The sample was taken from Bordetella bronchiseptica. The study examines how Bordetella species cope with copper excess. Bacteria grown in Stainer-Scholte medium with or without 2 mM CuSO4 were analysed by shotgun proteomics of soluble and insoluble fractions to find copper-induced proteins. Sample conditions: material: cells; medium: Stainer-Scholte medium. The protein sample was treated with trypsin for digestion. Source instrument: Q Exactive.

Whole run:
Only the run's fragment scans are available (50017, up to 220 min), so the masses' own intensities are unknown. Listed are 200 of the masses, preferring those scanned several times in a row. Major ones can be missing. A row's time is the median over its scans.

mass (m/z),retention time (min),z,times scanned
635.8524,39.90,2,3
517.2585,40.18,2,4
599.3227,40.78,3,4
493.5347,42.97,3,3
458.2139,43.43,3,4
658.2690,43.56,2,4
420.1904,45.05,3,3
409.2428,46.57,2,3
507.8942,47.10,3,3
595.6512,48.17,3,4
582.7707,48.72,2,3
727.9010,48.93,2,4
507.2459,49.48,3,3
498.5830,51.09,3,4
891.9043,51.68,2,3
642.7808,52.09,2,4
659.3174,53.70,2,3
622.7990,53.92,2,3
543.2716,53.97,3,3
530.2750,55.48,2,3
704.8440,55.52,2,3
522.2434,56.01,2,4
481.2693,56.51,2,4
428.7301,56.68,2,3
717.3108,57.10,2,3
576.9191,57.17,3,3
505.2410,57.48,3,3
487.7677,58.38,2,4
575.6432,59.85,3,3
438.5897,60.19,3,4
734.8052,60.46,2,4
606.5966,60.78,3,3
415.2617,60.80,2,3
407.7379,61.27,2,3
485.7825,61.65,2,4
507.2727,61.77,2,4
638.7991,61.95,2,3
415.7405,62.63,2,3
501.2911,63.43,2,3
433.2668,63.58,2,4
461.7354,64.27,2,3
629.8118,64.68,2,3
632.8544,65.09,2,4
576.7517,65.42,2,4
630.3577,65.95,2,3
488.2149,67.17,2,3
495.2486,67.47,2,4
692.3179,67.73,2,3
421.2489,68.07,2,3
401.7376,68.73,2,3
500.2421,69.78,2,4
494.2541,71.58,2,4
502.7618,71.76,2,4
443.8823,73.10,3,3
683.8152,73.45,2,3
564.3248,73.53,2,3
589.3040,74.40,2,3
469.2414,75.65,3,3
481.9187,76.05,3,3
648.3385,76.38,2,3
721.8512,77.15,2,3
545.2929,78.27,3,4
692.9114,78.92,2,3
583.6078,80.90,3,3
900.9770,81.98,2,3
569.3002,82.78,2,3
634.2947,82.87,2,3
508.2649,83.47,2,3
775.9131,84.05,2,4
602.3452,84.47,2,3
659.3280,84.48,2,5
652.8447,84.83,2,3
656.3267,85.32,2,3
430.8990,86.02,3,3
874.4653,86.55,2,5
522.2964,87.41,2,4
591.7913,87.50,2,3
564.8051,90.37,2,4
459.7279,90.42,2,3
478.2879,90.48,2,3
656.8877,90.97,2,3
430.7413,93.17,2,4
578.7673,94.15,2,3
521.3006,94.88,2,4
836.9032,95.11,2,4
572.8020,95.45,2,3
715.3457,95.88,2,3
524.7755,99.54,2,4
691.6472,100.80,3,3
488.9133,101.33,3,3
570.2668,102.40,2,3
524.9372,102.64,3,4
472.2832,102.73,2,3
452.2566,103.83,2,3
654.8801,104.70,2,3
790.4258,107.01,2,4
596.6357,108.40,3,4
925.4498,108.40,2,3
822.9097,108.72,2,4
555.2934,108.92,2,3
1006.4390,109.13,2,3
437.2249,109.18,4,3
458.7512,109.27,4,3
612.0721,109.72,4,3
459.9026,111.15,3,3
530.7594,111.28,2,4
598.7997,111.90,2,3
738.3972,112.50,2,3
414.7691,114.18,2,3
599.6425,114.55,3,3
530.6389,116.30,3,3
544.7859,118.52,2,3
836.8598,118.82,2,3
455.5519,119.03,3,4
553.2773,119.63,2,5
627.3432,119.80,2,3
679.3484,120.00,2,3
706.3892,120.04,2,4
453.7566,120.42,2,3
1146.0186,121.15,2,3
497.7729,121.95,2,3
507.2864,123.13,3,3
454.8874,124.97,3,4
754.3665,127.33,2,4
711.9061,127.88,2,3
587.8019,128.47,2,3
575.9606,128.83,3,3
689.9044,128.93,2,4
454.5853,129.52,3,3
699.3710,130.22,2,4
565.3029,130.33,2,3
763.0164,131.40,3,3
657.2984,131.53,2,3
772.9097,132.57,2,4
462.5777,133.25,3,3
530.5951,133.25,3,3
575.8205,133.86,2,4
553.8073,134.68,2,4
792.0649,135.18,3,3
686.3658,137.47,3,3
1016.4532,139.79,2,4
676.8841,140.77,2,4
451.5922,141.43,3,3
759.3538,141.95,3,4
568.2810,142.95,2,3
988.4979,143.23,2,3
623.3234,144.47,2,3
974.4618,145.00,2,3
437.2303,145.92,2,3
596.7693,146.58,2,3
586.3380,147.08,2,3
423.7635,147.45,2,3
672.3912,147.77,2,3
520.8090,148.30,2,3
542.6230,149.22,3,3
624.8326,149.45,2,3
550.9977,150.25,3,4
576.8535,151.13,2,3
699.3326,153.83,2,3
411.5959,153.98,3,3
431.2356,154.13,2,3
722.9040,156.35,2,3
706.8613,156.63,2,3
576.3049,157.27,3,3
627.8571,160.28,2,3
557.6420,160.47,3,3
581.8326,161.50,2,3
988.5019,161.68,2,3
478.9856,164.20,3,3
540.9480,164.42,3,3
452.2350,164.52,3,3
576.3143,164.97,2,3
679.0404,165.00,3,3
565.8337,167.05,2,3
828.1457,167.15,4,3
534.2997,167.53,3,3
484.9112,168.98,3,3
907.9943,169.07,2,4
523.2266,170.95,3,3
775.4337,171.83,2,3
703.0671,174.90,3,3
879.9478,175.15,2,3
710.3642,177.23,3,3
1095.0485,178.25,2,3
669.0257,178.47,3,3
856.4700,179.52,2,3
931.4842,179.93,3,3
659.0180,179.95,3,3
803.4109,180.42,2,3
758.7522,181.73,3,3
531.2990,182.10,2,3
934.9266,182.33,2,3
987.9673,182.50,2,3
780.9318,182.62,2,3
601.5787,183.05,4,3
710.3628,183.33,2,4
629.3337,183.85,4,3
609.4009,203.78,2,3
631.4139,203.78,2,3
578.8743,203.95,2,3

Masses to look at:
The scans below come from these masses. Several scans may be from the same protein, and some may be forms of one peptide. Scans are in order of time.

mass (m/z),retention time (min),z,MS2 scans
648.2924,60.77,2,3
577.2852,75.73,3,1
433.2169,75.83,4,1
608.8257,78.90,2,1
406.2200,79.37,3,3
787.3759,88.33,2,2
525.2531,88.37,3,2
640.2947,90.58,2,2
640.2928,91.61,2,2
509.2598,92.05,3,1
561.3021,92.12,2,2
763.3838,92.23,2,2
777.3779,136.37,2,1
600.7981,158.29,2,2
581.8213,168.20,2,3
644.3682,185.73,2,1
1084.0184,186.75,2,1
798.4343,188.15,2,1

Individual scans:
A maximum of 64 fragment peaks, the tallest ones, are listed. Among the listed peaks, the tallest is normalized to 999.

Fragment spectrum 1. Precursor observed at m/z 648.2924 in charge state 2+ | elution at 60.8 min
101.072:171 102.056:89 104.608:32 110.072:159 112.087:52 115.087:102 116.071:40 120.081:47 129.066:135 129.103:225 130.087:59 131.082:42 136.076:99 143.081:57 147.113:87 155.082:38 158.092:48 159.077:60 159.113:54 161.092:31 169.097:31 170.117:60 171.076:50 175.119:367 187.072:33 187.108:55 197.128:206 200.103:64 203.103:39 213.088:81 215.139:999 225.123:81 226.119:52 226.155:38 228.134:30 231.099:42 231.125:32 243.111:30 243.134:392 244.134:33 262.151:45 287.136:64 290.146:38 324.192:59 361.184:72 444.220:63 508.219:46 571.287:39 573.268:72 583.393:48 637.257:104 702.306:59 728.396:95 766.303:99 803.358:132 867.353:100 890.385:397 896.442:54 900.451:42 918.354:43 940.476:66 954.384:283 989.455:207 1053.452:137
What each peak is:
  175.12 y1
  290.15 y2
  361.18 y3
  508.22 y4
  637.26 y5
  766.30 y6
  867.35 y7
  954.38 y8
  1053.45 y9
  243.13 b2
  158.09 y1-17
  444.22 y4-64
  702.31 y6-64
  803.36 y7-64
  890.39 y8-64
  989.46 y9-64
  225.12 b2-18
  324.19 b3-18
  102.06 a1
  215.14 a2
  159.08 int(AD-28)
  159.11 int(VS-28)
  169.10 int(VS-18)
  187.07 int(AD)
  187.11 int(VS)
  203.10 int(TE-28)
  213.09 int(TE-18)
  231.10 int(TE)
  112.09 Imm-R-17
Assignment: EIVSTEEM[Oxidation]ADR
Match probability: 0.99
Runners-up: none close
Protein: 2-methylisocitrate lyase (prpB, A0A0H3LU58)

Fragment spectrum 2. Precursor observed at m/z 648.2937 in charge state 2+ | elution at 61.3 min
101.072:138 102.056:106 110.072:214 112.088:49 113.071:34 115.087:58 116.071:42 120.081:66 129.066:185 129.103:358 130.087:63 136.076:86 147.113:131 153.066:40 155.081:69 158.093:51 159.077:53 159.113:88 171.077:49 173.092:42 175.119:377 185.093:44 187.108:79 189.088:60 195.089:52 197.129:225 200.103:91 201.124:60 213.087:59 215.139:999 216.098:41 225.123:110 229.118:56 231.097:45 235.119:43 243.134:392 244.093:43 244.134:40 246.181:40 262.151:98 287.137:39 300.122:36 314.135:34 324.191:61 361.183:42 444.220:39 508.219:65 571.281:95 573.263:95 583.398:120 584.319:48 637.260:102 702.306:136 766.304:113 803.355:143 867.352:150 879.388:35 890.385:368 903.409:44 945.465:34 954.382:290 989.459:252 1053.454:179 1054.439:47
The same precursor as scan 1. Shared peaks include scan 1's y1, y3, y4, y5, y6, y7, y8 and y9.
What each peak is:
  175.12 y1
  361.18 y3
  508.22 y4
  637.26 y5
  766.30 y6
  867.35 y7
  954.38 y8
  1053.45 y9
  243.13 b2
  158.09 y1-17
  444.22 y4-64
  573.26 y5-64
  702.31 y6-64
  803.36 y7-64
  890.39 y8-64
  989.46 y9-64
  225.12 b2-18
  324.19 b3-18
  102.06 a1
  215.14 a2
  159.11 int(VS-28)
  171.08 int(ST-18)
  187.11 int(VS)
  189.09 int(ST)
  213.09 int(TE-18)
  231.10 int(TE)
  112.09 Imm-R-17
Assignment: EIVSTEEM[Oxidation]ADR
Match probability: 0.99
Runners-up: none close
Protein: 2-methylisocitrate lyase (prpB, A0A0H3LU58)

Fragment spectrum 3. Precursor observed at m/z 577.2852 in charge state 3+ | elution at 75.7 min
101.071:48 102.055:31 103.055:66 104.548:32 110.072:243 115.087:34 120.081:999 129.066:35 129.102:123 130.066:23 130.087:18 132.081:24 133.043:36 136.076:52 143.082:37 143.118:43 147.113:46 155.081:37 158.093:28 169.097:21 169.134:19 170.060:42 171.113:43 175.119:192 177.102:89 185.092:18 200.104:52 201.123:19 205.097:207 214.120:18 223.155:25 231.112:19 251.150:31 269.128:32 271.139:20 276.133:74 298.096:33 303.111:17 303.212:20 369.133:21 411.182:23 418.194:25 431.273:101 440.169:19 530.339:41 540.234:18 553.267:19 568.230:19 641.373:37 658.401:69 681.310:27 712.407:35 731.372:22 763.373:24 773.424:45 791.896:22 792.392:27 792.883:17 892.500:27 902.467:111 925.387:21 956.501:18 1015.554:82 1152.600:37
What each peak is:
  175.12 y1
  303.21 y2
  431.27 y4
  530.34 y5
  658.40 y6
  773.42 y7
  902.47 y8
  1015.55 y9
  1152.60 y10
  763.37 y14^2
  791.90 y15^2
  205.10 b2
  276.13 b3
  158.09 y1-17
  641.37 y6-17
  177.10 a2
  115.09 int(AA-28)
  129.07 int(GA)
  143.08 int(AA)
  200.10 int(GAA)
  214.12 int(AAA)
  223.16 int(HI-28)
  251.15 int(HI)
  271.14 int(GAAA)
  298.10 int(C[Carbamidomethyl]H)
  303.11 int(AAC[Carbamidomethyl])
  369.13 int(AC[Carbamidomethyl]H)
  411.18 int(C[Carbamidomethyl]HI)
  440.17 int(AAC[Carbamidomethyl]H)
  101.07 Imm-Q
  102.06 Imm-E
  110.07 Imm-H
  120.08 Imm-F
  133.04 Imm-C(cam)
  792.39 y15^2 M+1
Assignment: FGAAAC[Carbamidomethyl]HIEDQVGAKR
Match probability: 0.99
Runners-up: none close
Protein: 2-methylisocitrate lyase (prpB, A0A0H3LU58)

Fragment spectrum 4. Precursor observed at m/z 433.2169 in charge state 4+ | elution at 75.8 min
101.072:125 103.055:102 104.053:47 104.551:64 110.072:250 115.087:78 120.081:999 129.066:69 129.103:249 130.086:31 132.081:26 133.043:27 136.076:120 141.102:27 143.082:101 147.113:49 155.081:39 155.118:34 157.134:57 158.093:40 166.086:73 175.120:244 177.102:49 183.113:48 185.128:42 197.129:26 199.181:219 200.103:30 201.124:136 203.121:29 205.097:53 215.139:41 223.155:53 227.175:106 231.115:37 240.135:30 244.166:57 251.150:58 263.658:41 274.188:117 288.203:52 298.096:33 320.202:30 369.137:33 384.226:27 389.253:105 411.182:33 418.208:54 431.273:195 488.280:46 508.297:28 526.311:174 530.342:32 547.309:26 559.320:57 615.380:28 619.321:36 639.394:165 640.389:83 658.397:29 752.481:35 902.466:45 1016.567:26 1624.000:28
Same neutral mass as scan 3, in a different charge state and at about the same time. Recurring here: that scan's b2, y1, y4, y5, y6 and y8.
What each peak is:
  175.12 y1
  431.27 y4
  530.34 y5
  658.40 y6
  902.47 y8
  205.10 b2
  418.21 b5
  158.09 y1-17
  177.10 a2
  200.10 int(GAA)
  411.18 int(C[Carbamidomethyl]HI)
  101.07 Imm-Q
  110.07 Imm-H
  120.08 Imm-F
  133.04 Imm-C(cam)
Assignment: FGAAAC[Carbamidomethyl]HIEDQVGAKR
Match probability: 0.90
Runners-up: none close
Protein: 2-methylisocitrate lyase (prpB, A0A0H3LU58)

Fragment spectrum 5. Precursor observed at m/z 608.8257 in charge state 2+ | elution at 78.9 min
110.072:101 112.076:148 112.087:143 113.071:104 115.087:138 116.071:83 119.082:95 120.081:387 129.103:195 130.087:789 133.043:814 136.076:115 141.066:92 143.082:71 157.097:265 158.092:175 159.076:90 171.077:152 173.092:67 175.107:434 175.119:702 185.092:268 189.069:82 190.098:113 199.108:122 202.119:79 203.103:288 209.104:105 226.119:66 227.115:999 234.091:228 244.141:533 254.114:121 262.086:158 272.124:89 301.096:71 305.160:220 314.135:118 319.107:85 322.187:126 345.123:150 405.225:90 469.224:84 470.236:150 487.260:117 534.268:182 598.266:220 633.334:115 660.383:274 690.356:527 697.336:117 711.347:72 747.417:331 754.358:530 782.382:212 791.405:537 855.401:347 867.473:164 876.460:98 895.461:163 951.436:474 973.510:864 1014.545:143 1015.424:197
What each peak is:
  175.12 y1
  322.19 y2
  660.38 y6
  747.42 y7
  876.46 y8
  973.51 y9
  487.26 y9^2
  244.14 b2
  470.24 b4
  711.35 b7
  782.38 b8
  895.46 b9
  158.09 y1-17
  305.16 y2-17
  227.12 b2-17
  867.47 a9
  226.12 int(PGA)
  314.14 int(PES)
  112.09 Imm-R-17
  120.08 Imm-F
Assignment: SRPESPGALFR
Match probability: 0.99
Runners-up: none close
Protein: 2-methylisocitrate lyase (prpB, A0A0H3LU58)
Probable co-eluting peptide: TTC[Carbamidomethyl]TGVEM[Oxidation]FR, 2+, precursor 609.27. Ions: b2 203.10, y3 469.22, y4 598.27, y5 697.34, y6 754.36, y7 855.40

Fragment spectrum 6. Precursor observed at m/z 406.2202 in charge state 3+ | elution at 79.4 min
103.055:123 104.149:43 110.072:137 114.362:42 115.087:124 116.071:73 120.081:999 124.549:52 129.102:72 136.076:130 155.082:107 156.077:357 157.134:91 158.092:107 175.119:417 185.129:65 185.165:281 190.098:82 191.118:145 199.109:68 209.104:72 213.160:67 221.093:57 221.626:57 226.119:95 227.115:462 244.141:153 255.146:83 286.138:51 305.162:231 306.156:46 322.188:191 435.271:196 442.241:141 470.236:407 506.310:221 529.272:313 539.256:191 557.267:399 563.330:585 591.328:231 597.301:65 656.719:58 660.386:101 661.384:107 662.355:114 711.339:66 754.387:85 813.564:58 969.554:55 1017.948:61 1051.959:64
Same neutral mass as scan 5, in a different charge state and at about the same time. The peaks in common include that scan's b2, b4, b7, y1, y2 and y6.
What each peak is:
  175.12 y1
  322.19 y2
  435.27 y3
  506.31 y4
  563.33 y5
  660.39 y6
  244.14 b2
  470.24 b4
  557.27 b5
  711.34 b7
  158.09 y1-17
  305.16 y2-17
  227.12 b2-17
  539.26 b5-18
  442.24 a4
  529.27 a5
  155.08 int(PG)
  157.13 int(AL-28)
  185.13 int(AL)
  226.12 int(PGA)
  120.08 Imm-F
Assignment: SRPESPGALFR
Match probability: 0.99
Runners-up: none close
Protein: 2-methylisocitrate lyase (prpB, A0A0H3LU58)

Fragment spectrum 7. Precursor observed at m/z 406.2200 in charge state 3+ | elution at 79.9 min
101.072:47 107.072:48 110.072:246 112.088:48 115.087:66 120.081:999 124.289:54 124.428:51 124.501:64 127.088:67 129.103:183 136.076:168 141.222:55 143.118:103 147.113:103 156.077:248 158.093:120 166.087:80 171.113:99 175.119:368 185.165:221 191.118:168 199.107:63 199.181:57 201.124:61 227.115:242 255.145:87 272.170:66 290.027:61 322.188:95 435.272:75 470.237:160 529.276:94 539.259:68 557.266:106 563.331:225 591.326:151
Same precursor as scan 6. Recurring here: that scan's b4, b5, y1, y2, y3 and y5.
What each peak is:
  175.12 y1
  322.19 y2
  435.27 y3
  563.33 y5
  470.24 b4
  557.27 b5
  158.09 y1-17
  227.12 b2-17
  539.26 b5-18
  529.28 a5
  112.09 Imm-R-17
  120.08 Imm-F
Assignment: SRPESPGALFR
Match probability: 0.99
Runners-up: none close
Protein: 2-methylisocitrate lyase (prpB, A0A0H3LU58)

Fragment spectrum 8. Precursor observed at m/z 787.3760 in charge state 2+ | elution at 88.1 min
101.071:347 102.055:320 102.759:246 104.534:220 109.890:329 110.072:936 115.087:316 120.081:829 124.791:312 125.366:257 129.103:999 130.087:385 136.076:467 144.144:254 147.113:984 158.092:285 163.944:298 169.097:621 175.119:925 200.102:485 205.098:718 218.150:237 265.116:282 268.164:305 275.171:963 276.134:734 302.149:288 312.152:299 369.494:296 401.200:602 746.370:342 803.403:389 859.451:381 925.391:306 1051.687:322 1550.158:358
Compared with scan 3, the neutral mass is about 156.10 Da lighter. Shared peaks include that scan's b2 and b3. Shifted by that mass: scan 3's y2 to 147.11 (y1 here), y4 to 275.17 (y3 here), y8 to 746.37 (y7 here), y9 to 859.45 (y8 here).
What each peak is:
  147.11 y1
  218.15 y2
  275.17 y3
  746.37 y7
  859.45 y8
  205.10 b2
  276.13 b3
  129.10 y1-18
  130.09 y1-17
  200.10 int(GAA)
  101.07 Imm-Q
  102.06 Imm-E
  110.07 Imm-H
  120.08 Imm-F
Assignment: FGAAAC[Carbamidomethyl]HIEDQVGAK
Match probability: 0.99
Runners-up: none close
Protein: 2-methylisocitrate lyase (prpB, A0A0H3LU58)

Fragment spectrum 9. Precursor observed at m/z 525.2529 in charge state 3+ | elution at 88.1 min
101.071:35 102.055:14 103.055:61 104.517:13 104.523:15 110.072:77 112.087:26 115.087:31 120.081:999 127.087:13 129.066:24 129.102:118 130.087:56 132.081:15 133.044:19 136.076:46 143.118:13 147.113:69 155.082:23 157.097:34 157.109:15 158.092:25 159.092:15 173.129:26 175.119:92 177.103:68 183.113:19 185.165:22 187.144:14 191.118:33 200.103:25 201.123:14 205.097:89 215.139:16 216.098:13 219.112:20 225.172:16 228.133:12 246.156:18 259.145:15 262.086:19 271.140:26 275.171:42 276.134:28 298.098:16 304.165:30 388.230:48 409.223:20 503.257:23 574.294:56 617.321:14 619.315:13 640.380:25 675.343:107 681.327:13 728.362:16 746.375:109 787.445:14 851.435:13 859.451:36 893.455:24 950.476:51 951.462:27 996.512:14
Same neutral mass as scan 8, at another charge and at about the same time. The peaks in common include scan 8's b2, b3, y1, y3, y7 and y8.
What each peak is:
  147.11 y1
  275.17 y3
  617.32 y6
  746.38 y7
  859.45 y8
  996.51 y9
  205.10 b2
  276.13 b3
  129.10 y1-18
  130.09 y1-17
  201.12 y2-17
  728.36 y7-18
  177.10 a2
  129.07 int(GA)
  200.10 int(GAA)
  228.13 int(QV)
  271.14 int(GAAA)
  298.10 int(C[Carbamidomethyl]H)
  101.07 Imm-Q
  102.06 Imm-E
  110.07 Imm-H
  120.08 Imm-F
  133.04 Imm-C(cam)
Assignment: FGAAAC[Carbamidomethyl]HIEDQVGAK
Match probability: 0.99
Runners-up: none close
Protein: 2-methylisocitrate lyase (prpB, A0A0H3LU58)
Probable co-eluting peptide: VGFATADNVR, 2+, precursor 525.27. Ions: b2 157.10, y1 175.12, b3 304.17, y3 388.23, y4 503.26, y5 574.29, y6 675.34

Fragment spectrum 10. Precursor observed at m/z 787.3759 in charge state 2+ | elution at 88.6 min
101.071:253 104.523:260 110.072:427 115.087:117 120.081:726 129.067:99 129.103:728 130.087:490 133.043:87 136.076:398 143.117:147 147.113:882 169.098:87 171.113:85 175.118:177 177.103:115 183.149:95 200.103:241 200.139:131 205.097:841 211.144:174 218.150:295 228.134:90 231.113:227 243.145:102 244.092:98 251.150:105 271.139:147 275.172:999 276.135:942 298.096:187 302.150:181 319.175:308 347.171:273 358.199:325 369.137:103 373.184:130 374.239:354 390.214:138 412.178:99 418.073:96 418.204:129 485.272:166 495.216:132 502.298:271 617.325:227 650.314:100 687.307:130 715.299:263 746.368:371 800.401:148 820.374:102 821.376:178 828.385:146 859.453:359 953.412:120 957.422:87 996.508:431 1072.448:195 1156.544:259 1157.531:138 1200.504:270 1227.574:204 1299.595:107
The same precursor as scan 8. Shared peaks include scan 8's b2, b3, y1, y2, y3, y7 and y8.
What each peak is:
  147.11 y1
  218.15 y2
  275.17 y3
  374.24 y4
  502.30 y5
  617.33 y6
  746.37 y7
  859.45 y8
  996.51 y9
  1156.54 y10
  1227.57 y11
  205.10 b2
  276.14 b3
  347.17 b4
  418.20 b5
  715.30 b7
  828.39 b8
  957.42 b9
  1072.45 b10
  1200.50 b11
  1299.60 b12
  129.10 y1-18
  130.09 y1-17
  200.14 y2-18
  485.27 y5-17
  177.10 a2
  319.18 a4
  390.21 a5
  687.31 a7
  129.07 int(GA)
  200.10 int(GAA)
  228.13 int(QV)
  244.09 int(DQ)
  251.15 int(HI)
  271.14 int(GAAA)
  298.10 int(C[Carbamidomethyl]H)
  369.14 int(AC[Carbamidomethyl]H)
  101.07 Imm-Q
  110.07 Imm-H
  120.08 Imm-F
  133.04 Imm-C(cam)
Assignment: FGAAAC[Carbamidomethyl]HIEDQVGAK
Match probability: 0.99
Runners-up: none close
Protein: 2-methylisocitrate lyase (prpB, A0A0H3LU58)

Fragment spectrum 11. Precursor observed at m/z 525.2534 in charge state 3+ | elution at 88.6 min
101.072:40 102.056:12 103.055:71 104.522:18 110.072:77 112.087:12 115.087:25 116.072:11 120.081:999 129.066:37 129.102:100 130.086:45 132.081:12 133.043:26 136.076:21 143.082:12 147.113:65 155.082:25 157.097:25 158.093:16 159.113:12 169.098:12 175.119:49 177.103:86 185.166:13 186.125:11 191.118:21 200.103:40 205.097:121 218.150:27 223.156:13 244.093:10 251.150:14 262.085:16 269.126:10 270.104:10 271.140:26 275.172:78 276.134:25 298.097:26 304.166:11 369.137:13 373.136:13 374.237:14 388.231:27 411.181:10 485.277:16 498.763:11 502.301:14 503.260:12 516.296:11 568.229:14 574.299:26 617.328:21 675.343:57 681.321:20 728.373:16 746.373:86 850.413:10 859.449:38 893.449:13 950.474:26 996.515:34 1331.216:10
Same neutral mass as scan 8, in a different charge state. Shared peaks include that scan's b2, b3, y1, y2, y3, y7 and y8.
What each peak is:
  147.11 y1
  218.15 y2
  275.17 y3
  374.24 y4
  502.30 y5
  617.33 y6
  746.37 y7
  859.45 y8
  996.52 y9
  498.76 y9^2
  205.10 b2
  276.13 b3
  129.10 y1-18
  130.09 y1-17
  485.28 y5-17
  177.10 a2
  115.09 int(AA-28)
  129.07 int(GA)
  143.08 int(AA)
  200.10 int(GAA)
  223.16 int(HI-28)
  244.09 int(DQ)
  251.15 int(HI)
  270.10 int(C[Carbamidomethyl]H-28)
  271.14 int(GAAA)
  298.10 int(C[Carbamidomethyl]H)
  369.14 int(AC[Carbamidomethyl]H)
  373.14 int(EDQ)
  411.18 int(C[Carbamidomethyl]HI)
  101.07 Imm-Q
  102.06 Imm-E
  110.07 Imm-H
  120.08 Imm-F
  133.04 Imm-C(cam)
Assignment: FGAAAC[Carbamidomethyl]HIEDQVGAK
Match probability: 0.99
Runners-up: none close
Protein: 2-methylisocitrate lyase (prpB, A0A0H3LU58)
Probable co-eluting peptide: VGFATADNVR, 2+, precursor 525.27. Ions: b2 157.10, y1 175.12, b3 304.17, y3 388.23, y4 503.26, y5 574.30, y6 675.34, y8 893.45, y9 950.47

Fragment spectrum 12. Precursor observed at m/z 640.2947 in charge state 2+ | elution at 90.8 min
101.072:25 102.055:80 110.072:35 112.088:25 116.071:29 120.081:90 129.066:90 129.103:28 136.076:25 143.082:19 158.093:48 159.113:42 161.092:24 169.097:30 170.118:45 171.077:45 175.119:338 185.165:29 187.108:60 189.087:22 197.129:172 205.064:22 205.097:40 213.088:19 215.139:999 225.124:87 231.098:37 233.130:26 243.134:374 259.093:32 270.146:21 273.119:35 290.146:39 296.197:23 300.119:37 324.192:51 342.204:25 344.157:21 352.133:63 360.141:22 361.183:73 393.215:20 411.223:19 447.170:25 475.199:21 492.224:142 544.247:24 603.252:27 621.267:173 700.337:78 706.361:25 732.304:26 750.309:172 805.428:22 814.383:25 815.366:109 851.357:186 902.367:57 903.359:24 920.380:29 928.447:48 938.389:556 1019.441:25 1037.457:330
Relative to scan 1, the neutral mass is about 16.00 Da lighter. Shared peaks include that scan's b2, y1, y2 and y3. Moved by the same mass: that scan's y4 to 492.22, y5 to 621.27, y6 to 750.31, y7 to 851.36, y8 to 938.39.
What each peak is:
  175.12 y1
  290.15 y2
  361.18 y3
  492.22 y4
  621.27 y5
  750.31 y6
  851.36 y7
  938.39 y8
  1037.46 y9
  243.13 b2
  342.20 b3
  158.09 y1-17
  273.12 y2-17
  344.16 y3-17
  475.20 y4-17
  603.25 y5-18
  732.30 y6-18
  920.38 y8-18
  1019.44 y9-18
  225.12 b2-18
  324.19 b3-18
  411.22 b4-18
  102.06 a1
  215.14 a2
  159.11 int(VS-28)
  161.09 int(ST-28)
  169.10 int(VS-18)
  171.08 int(ST-18)
  187.11 int(VS)
  189.09 int(ST)
  213.09 int(TE-18)
  231.10 int(TE)
  259.09 int(EE)
  360.14 int(TEE)
  447.17 int(STEE)
  112.09 Imm-R-17
Assignment: EIVSTEEMADR
Match probability: 0.99
Runners-up: none close
Protein: 2-methylisocitrate lyase (prpB, A0A0H3LU58)

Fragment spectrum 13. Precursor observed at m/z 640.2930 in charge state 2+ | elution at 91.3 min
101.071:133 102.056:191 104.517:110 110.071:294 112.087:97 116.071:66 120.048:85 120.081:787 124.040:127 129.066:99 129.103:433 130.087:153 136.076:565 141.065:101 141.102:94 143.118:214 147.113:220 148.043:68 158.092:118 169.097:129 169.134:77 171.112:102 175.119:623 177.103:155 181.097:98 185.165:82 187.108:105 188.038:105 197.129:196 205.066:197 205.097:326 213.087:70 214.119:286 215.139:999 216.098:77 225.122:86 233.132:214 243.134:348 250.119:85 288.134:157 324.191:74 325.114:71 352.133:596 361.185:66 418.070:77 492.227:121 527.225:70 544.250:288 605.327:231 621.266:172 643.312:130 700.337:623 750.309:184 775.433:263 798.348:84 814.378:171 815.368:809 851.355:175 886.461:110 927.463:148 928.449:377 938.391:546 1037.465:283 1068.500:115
The same precursor as scan 12. The peaks in common include that scan's y1, y3, y4, y5, y6, y7, y8 and y9.
What each peak is:
  175.12 y1
  361.19 y3
  492.23 y4
  621.27 y5
  750.31 y6
  851.36 y7
  938.39 y8
  1037.47 y9
  243.13 b2
  158.09 y1-17
  225.12 b2-18
  324.19 b3-18
  102.06 a1
  215.14 a2
  112.09 Imm-R-17
Assignment: EIVSTEEMADR
Match probability: 0.99
Runners-up: none close
Protein: 2-methylisocitrate lyase (prpB, A0A0H3LU58)

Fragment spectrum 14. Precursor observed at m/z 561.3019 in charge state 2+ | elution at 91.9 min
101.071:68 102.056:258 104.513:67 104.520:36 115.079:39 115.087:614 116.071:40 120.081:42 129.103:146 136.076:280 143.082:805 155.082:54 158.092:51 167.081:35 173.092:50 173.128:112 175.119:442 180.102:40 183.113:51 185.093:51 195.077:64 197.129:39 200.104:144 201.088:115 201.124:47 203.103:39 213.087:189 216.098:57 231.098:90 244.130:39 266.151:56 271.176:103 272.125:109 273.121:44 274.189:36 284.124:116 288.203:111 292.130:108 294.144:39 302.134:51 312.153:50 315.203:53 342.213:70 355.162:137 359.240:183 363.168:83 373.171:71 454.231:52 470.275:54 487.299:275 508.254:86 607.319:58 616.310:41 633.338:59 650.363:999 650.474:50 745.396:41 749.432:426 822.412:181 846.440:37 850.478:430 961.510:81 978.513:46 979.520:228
What each peak is:
  175.12 y1
  288.20 y2
  359.24 y3
  487.30 y4
  650.36 y5
  749.43 y6
  850.48 y7
  979.52 y8
  143.08 b2
  272.13 b3
  373.17 b4
  158.09 y1-17
  271.18 y2-17
  342.21 y3-17
  470.28 y4-17
  633.34 y5-17
  961.51 y8-18
  355.16 b4-18
  454.23 b5-18
  115.09 a2
  244.13 a3
  173.09 int(AE-28)
  173.13 int(TV-28)
  183.11 int(TV-18)
  200.10 int(QA)
  201.09 int(AE)
  201.12 int(TV)
  203.10 int(ET-28)
  213.09 int(ET-18)
  231.10 int(ET)
  284.12 int(AET-18)
  292.13 int(YQ)
  302.13 int(AET)
  363.17 int(YQA)
  101.07 Imm-Q
  102.06 Imm-E
  136.08 Imm-Y
Assignment: AAETVYQAIR
Match probability: 0.99
Runners-up: none close
Protein: 2-methylisocitrate lyase (prpB, A0A0H3LU58)

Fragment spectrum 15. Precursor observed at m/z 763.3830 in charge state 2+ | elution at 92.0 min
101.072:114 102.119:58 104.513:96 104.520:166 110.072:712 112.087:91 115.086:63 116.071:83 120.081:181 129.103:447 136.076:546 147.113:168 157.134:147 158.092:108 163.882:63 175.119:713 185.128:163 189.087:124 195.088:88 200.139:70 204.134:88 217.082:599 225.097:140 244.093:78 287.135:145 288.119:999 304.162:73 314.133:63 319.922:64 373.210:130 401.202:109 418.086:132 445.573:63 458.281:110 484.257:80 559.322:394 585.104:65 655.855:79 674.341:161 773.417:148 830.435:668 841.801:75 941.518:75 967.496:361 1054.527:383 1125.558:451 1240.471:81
What each peak is:
  175.12 y1
  304.16 y2
  559.32 y5
  674.34 y6
  773.42 y7
  830.44 y8
  967.50 y9
  484.26 y9^2
  1054.53 y10
  1125.56 y11
  217.08 b2
  288.12 b3
  401.20 b4
  158.09 y1-17
  287.14 y2-17
  189.09 a2
  373.21 a4
  157.13 int(AI-28)
  185.13 int(AI)
  195.09 int(HG)
  225.10 int(SH)
  110.07 Imm-H
  112.09 Imm-R-17
Assignment: TDAIASHGVDAAIER
Match probability: 0.99
Runners-up: none close
Protein: 2-methylisocitrate lyase (prpB, A0A0H3LU58)

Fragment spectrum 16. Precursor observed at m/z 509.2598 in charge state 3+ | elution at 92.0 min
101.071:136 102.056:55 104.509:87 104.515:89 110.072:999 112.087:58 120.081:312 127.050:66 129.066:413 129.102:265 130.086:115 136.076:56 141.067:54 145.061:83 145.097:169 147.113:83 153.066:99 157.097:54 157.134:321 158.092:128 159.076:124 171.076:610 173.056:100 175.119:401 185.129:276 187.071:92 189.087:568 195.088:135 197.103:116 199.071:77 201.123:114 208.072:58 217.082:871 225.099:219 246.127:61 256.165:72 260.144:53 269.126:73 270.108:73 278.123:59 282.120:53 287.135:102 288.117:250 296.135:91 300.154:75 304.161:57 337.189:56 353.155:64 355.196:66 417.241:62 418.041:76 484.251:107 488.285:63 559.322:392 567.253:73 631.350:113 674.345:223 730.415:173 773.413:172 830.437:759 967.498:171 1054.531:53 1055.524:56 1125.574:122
The same neutral mass as scan 15, at another charge and at about the same time. The peaks in common include that scan's y5, y6, y7, y8, y9, y9^2, y10 and y11.
What each peak is:
  175.12 y1
  304.16 y2
  417.24 y3
  488.29 y4
  559.32 y5
  674.35 y6
  773.41 y7
  830.44 y8
  967.50 y9
  484.25 y9^2
  1054.53 y10
  1125.57 y11
  217.08 b2
  288.12 b3
  158.09 y1-17
  287.14 y2-17
  199.07 b2-18
  270.11 b3-18
  189.09 a2
  129.10 int(GV-28)
  141.07 int(AS-18)
  157.10 int(GV)
  157.13 int(AI-28)
  159.08 int(AS)
  185.13 int(AI)
  187.07 int(DA)
  195.09 int(HG)
  197.10 int(SH-28)
  225.10 int(SH)
  256.17 int(AIA)
  278.12 int(ASH-18)
  282.12 int(SHG)
  296.14 int(ASH)
  300.15 int(DAI)
  353.16 int(ASHG)
  102.06 Imm-E
  110.07 Imm-H
  112.09 Imm-R-17
Assignment: TDAIASHGVDAAIER
Match probability: 0.99
Runners-up: none close
Protein: 2-methylisocitrate lyase (prpB, A0A0H3LU58)

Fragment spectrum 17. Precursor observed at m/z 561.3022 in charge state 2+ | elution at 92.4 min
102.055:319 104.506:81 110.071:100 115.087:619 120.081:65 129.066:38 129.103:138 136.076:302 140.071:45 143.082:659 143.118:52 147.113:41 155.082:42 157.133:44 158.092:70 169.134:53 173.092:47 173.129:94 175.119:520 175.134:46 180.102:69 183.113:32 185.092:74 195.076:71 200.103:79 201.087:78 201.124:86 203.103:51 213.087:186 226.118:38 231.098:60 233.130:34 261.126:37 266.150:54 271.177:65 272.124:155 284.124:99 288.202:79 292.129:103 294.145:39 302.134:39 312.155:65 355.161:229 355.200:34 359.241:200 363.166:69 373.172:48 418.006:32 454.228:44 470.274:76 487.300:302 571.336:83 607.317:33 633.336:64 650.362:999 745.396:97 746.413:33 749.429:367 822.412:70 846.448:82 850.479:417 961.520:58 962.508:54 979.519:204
Same precursor as scan 14. The peaks in common include that scan's y1, y2, y3, y4, y5, y6, y7 and y8.
What each peak is:
  175.12 y1
  288.20 y2
  359.24 y3
  487.30 y4
  650.36 y5
  749.43 y6
  850.48 y7
  979.52 y8
  143.08 b2
  272.12 b3
  373.17 b4
  158.09 y1-17
  271.18 y2-17
  470.27 y4-17
  633.34 y5-17
  961.52 y8-18
  355.16 b4-18
  454.23 b5-18
  115.09 a2
  173.09 int(AE-28)
  173.13 int(TV-28)
  183.11 int(TV-18)
  200.10 int(QA)
  201.09 int(AE)
  201.12 int(TV)
  203.10 int(ET-28)
  213.09 int(ET-18)
  231.10 int(ET)
  284.12 int(AET-18)
  292.13 int(YQ)
  302.13 int(AET)
  363.17 int(YQA)
  102.06 Imm-E
  136.08 Imm-Y
Assignment: AAETVYQAIR
Match probability: 0.99
Runners-up: none close
Protein: 2-methylisocitrate lyase (prpB, A0A0H3LU58)

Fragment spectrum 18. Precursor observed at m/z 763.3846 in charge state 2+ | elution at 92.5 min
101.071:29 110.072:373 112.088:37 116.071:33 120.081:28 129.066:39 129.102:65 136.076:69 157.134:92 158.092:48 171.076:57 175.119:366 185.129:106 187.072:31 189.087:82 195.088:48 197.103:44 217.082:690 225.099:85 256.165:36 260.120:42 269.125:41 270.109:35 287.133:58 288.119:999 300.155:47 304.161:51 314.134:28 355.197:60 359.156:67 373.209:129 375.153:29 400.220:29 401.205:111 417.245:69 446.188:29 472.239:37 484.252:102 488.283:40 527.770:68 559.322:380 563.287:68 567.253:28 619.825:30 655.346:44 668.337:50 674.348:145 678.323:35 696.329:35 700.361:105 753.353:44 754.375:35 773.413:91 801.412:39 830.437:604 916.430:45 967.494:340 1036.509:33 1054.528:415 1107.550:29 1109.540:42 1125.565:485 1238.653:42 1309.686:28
The same neutral mass as scan 16, at another charge and at about the same time. Recurring here: that scan's y5, y6, y7, y8, y9, y9^2, y10 and y11.
What each peak is:
  175.12 y1
  304.16 y2
  417.25 y3
  488.28 y4
  559.32 y5
  674.35 y6
  773.41 y7
  830.44 y8
  967.49 y9
  484.25 y9^2
  1054.53 y10
  527.77 y10^2
  1125.57 y11
  563.29 y11^2
  1238.65 y12
  619.83 y12^2
  1309.69 y13
  655.35 y13^2
  217.08 b2
  288.12 b3
  401.21 b4
  472.24 b5
  696.33 b7
  753.35 b8
  158.09 y1-17
  287.13 y2-17
  400.22 y3-17
  1036.51 y10-18
  1107.55 y11-18
  270.11 b3-18
  678.32 b7-18
  189.09 a2
  260.12 a3
  373.21 a4
  668.34 a7
  754.38 precursor-18^2
  157.13 int(AI-28)
  185.13 int(AI)
  187.07 int(DA)
  195.09 int(HG)
  197.10 int(SH-28)
  225.10 int(SH)
  256.17 int(AIA)
  300.16 int(DAI)
  110.07 Imm-H
  112.09 Imm-R-17
Assignment: TDAIASHGVDAAIER
Match probability: 0.99
Runners-up: none close
Protein: 2-methylisocitrate lyase (prpB, A0A0H3LU58)

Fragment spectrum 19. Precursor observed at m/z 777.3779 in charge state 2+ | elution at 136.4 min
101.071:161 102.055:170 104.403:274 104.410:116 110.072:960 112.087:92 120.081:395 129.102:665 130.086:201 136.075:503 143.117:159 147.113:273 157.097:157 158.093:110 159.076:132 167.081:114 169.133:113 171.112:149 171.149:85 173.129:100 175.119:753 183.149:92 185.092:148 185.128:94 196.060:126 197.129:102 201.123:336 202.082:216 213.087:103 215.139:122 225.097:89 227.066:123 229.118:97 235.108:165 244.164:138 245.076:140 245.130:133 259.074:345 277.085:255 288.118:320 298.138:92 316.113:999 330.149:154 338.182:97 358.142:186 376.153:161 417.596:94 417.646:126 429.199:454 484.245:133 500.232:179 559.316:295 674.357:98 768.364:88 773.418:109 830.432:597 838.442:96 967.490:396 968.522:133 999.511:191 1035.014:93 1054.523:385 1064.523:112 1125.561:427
Against scan 16, this peptide measures about 27.98 Da heavier. Shared peaks include scan 16's y5, y6, y7, y8, y9, y9^2, y10 and y11.
What each peak is:
  175.12 y1
  559.32 y5
  674.36 y6
  773.42 y7
  830.43 y8
  967.49 y9
  484.25 y9^2
  1054.52 y10
  1125.56 y11
  245.08 b2
  316.11 b3
  429.20 b4
  500.23 b5
  158.09 y1-17
  227.07 b2-18
  102.06 a1
  288.12 a3
  768.36 precursor-18^2
  129.10 int(GV-28)
  157.10 int(GV)
  159.08 int(AS)
  185.13 int(AI)
  225.10 int(SH)
  110.07 Imm-H
  112.09 Imm-R-17
Assignment: [Formyl]-TDAIASHGVDAAIER
Match probability: 0.90
Runners-up: none close
Protein: 2-methylisocitrate lyase (prpB, A0A0H3LU58)

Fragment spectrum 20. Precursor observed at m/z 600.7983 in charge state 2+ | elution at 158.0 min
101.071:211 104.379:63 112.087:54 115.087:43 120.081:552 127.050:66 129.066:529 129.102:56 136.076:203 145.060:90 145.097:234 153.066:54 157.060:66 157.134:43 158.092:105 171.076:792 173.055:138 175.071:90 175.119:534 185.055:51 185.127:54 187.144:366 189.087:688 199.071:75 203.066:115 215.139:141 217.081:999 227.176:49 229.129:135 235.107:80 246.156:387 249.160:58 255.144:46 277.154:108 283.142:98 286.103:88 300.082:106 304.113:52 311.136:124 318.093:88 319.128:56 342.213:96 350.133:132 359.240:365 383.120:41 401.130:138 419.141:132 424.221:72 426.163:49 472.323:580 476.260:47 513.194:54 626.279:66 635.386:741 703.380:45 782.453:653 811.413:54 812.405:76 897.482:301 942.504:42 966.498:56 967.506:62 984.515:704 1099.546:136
What each peak is:
  175.12 y1
  246.16 y2
  359.24 y3
  472.32 y4
  635.39 y5
  782.45 y6
  897.48 y7
  984.52 y8
  1099.55 y9
  217.08 b2
  304.11 b3
  419.14 b4
  158.09 y1-17
  229.13 y2-17
  342.21 y3-17
  966.50 y8-18
  199.07 b2-18
  286.10 b3-18
  401.13 b4-18
  189.09 a2
  157.13 int(IA-28)
  175.07 int(DS-28)
  185.06 int(DS-18)
  185.13 int(IA)
  203.07 int(DS)
  227.18 int(LI)
  249.16 int(YL-28)
  277.15 int(YL)
  283.14 int(FY-28)
  300.08 int(DSD-18)
  311.14 int(FY)
  318.09 int(DSD)
  350.13 int(SDF)
  424.22 int(FYL)
  426.16 int(DFY)
  513.19 int(SDFY)
  112.09 Imm-R-17
  120.08 Imm-F
  136.08 Imm-Y
  967.51 y8-18 M+1
Assignment: TDSDFYLIAR
Match probability: 0.99
Runners-up: none close
Protein: 2-methylisocitrate lyase (prpB, A0A0H3LU58)

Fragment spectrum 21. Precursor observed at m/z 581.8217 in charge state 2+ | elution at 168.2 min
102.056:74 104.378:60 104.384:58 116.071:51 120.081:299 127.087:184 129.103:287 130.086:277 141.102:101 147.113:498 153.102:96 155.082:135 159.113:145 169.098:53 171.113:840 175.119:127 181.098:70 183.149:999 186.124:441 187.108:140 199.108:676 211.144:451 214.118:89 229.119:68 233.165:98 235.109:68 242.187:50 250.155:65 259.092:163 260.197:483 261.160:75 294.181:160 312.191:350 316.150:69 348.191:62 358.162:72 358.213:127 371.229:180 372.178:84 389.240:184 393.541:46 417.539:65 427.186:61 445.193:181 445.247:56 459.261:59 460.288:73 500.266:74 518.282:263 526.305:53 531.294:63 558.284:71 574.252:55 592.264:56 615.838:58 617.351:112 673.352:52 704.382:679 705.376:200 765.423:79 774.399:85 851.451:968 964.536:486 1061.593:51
What each peak is:
  147.11 y1
  260.20 y2
  389.24 y3
  518.28 y4
  617.35 y5
  704.38 y6
  851.45 y7
  964.54 y8
  1061.59 y9
  531.29 y9^2
  199.11 b2
  312.19 b3
  459.26 b4
  774.40 b7
  129.10 y1-18
  130.09 y1-17
  242.19 y2-18
  371.23 y3-18
  181.10 b2-18
  294.18 b3-18
  171.11 a2
  159.11 int(SV-28)
  169.10 int(SV-18)
  183.15 int(PL-28)
  187.11 int(SV)
  211.14 int(PL)
  229.12 int(VE)
  233.17 int(LF-28)
  235.11 int(FS)
  259.09 int(EE)
  261.16 int(LF)
  316.15 int(SVE)
  348.19 int(LFS)
  358.16 int(VEE)
  358.21 int(PLF)
  372.18 int(EEL)
  445.19 int(SVEE)
  445.25 int(PLFS)
  673.35 int(PLFSVE)
  102.06 Imm-E
  120.08 Imm-F
Assignment: TPLFSVEELK
Match probability: 0.99
Runners-up: none close
Protein: 2-methylisocitrate lyase (prpB, A0A0H3LU58)

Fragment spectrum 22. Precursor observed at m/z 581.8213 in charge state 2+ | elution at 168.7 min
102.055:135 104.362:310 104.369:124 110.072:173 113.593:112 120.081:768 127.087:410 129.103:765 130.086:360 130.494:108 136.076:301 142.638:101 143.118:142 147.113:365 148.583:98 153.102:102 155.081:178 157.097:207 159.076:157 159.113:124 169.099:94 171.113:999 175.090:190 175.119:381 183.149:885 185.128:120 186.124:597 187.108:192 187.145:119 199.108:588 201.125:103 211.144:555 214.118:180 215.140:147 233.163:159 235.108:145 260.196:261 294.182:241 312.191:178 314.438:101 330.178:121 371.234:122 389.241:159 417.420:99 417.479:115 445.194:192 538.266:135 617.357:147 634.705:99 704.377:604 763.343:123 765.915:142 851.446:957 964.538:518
Same precursor as scan 21. Recurring here: scan 21's b3, y1, y2, y3, y5, y6, y7 and y8.
What each peak is:
  147.11 y1
  260.20 y2
  389.24 y3
  617.36 y5
  704.38 y6
  851.45 y7
  964.54 y8
  199.11 b2
  312.19 b3
  129.10 y1-18
  130.09 y1-17
  371.23 y3-18
  294.18 b3-18
  171.11 a2
  159.11 int(SV-28)
  169.10 int(SV-18)
  183.15 int(PL-28)
  187.11 int(SV)
  211.14 int(PL)
  235.11 int(FS)
  445.19 int(SVEE)
  102.06 Imm-E
  120.08 Imm-F
Assignment: TPLFSVEELK
Match probability: 0.99
Runners-up: none close
Protein: 2-methylisocitrate lyase (prpB, A0A0H3LU58)

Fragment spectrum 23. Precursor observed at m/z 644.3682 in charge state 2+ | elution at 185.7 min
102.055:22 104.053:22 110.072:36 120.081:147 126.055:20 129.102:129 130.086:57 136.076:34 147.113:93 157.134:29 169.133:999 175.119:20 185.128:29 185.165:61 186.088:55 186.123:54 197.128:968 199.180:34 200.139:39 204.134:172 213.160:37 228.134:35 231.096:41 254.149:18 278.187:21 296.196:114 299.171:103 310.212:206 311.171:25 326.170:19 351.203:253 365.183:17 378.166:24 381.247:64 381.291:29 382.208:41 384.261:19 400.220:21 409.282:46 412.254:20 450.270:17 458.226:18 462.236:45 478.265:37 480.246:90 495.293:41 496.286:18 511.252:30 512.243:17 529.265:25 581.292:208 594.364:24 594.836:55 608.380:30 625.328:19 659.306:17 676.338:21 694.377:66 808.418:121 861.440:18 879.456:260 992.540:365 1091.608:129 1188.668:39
What each peak is:
  147.11 y1
  204.13 y2
  351.20 y3
  480.25 y4
  581.29 y5
  694.38 y6
  808.42 y7
  879.46 y8
  992.54 y9
  1091.61 y10
  1188.67 y11
  594.84 y11^2
  197.13 b2
  296.20 b3
  409.28 b4
  594.36 b6
  129.10 y1-18
  130.09 y1-17
  186.12 y2-18
  462.24 y4-18
  861.44 y8-18
  278.19 b3-18
  169.13 a2
  157.13 int(LA-28)
  185.13 int(LA)
  185.17 int(VL-28)
  186.09 int(AN)
  200.14 int(NI-28)
  213.16 int(VL)
  228.13 int(NI)
  231.10 int(TE)
  299.17 int(LAN)
  310.21 int(PVL)
  378.17 int(TEF)
  381.25 int(PVLA)
  400.22 int(ANIT)
  412.25 int(LANI)
  458.23 int(NITE)
  495.29 int(PVLAN)
  608.38 int(PVLANI)
  102.06 Imm-E
  120.08 Imm-F
Assignment: VPVLANITEFGK
Match probability: 0.99
Runners-up: none close
Protein: 2-methylisocitrate lyase (prpB, A0A0H3LU58)

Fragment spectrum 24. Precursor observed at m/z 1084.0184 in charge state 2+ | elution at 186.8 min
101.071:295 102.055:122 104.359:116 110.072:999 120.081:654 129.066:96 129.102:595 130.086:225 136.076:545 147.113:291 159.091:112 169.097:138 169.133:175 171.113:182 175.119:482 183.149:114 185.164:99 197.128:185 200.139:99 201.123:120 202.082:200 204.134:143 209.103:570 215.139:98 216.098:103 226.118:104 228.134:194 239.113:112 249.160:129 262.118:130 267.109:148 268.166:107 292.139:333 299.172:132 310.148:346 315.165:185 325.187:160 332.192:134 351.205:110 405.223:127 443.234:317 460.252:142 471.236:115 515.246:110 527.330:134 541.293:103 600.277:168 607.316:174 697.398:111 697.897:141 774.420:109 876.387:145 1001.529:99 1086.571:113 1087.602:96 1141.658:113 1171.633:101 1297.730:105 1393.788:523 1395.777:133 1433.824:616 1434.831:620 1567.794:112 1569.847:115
What each peak is:
  147.11 y1
  204.13 y2
  332.19 y3
  460.25 y4
  607.32 y5
  171.11 b2
  471.24 b4
  600.28 b5
  876.39 b7
  129.10 y1-18
  130.09 y1-17
  315.17 y3-17
  101.07 Imm-Q
  102.06 Imm-E
  110.07 Imm-H
  120.08 Imm-F
  136.08 Imm-Y
Assignment: IGYHEFESQLDQLFQQGK
Match probability: 0.90
Runners-up: none close
Protein: 2-methylisocitrate lyase (prpB, A0A0H3LU58)

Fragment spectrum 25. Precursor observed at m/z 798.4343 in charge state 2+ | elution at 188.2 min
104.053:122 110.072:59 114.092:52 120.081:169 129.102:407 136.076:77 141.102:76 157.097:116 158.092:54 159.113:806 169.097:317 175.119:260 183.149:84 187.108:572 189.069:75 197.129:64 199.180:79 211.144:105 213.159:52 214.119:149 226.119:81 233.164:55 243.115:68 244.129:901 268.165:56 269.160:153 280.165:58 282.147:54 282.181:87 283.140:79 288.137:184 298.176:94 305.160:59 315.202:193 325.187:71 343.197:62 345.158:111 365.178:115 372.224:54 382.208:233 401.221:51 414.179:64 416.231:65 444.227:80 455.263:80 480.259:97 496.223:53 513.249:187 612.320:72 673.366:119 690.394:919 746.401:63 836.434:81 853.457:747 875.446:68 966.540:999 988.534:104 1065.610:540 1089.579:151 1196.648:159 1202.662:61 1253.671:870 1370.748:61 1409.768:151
What each peak is:
  175.12 y1
  480.26 y4
  690.39 y6
  853.46 y7
  966.54 y8
  1065.61 y9
  1196.65 y10
  1253.67 y11
  1409.77 y13
  187.11 b2
  244.13 b3
  343.20 b4
  158.09 y1-17
  305.16 y2-17
  673.37 y6-17
  836.43 y7-17
  746.40 y14-17^2
  169.10 b2-18
  226.12 b3-18
  325.19 b4-18
  382.21 b5-18
  513.25 b6-18
  612.32 b7-18
  159.11 a2
  315.20 a4
  129.10 int(VG-28)
  157.10 int(VG)
  183.15 int(PL-28)
  189.07 int(GM)
  211.14 int(PL)
  213.16 int(VL)
  214.12 int(GVG)
  280.17 int(PLS-18)
  288.14 int(VGM)
  298.18 int(PLS)
  345.16 int(GVGM)
  401.22 int(GMVL)
  104.05 Imm-M
  120.08 Imm-F
  136.08 Imm-Y
Assignment: SVGVGMVLYPLSAFR
Match probability: 0.99
Runners-up: none close
Protein: 2-methylisocitrate lyase (prpB, A0A0H3LU58)
Probable co-eluting peptide: LLPALTIEDELLTR, 2+, precursor 798.96. Ions: y7 875.45, y8 988.53, y9 1089.58, y10 1202.66, y12 1370.75

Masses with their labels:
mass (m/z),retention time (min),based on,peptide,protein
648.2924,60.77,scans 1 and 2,EIVSTEEM[Oxidation]ADR,prpB
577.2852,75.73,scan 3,FGAAAC[Carbamidomethyl]HIEDQVGAKR,prpB
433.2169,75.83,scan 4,FGAAAC[Carbamidomethyl]HIEDQVGAKR,prpB
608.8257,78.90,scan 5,SRPESPGALFR,prpB
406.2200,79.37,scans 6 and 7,SRPESPGALFR,prpB
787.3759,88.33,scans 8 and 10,FGAAAC[Carbamidomethyl]HIEDQVGAK,prpB
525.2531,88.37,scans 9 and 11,FGAAAC[Carbamidomethyl]HIEDQVGAK,prpB
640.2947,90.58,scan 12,EIVSTEEMADR,prpB
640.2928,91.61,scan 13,EIVSTEEMADR,prpB
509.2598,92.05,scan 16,TDAIASHGVDAAIER,prpB
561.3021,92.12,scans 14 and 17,AAETVYQAIR,prpB
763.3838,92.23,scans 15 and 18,TDAIASHGVDAAIER,prpB
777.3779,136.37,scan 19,[Formyl]-TDAIASHGVDAAIER,prpB
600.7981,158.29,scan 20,TDSDFYLIAR,prpB
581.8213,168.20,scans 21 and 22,TPLFSVEELK,prpB
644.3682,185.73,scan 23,VPVLANITEFGK,prpB
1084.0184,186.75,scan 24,IGYHEFESQLDQLFQQGK,prpB
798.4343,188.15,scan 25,SVGVGMVLYPLSAFR,prpB

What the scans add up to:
- Scans 1, 2, 3, 4, 5, 6, 7, 8, 9, 10, 11, 12, 13, 14, 15, 16, 17, 18, 19, 20, 21, 22, 23, 24 and 25: 11 peptides of 2-methylisocitrate lyase (prpB, A0A0H3LU58). These scans cover residues 2-12, 108-123, 131-141, 150-174, 206-242, 247-256 and 278-295 of its 297 residues.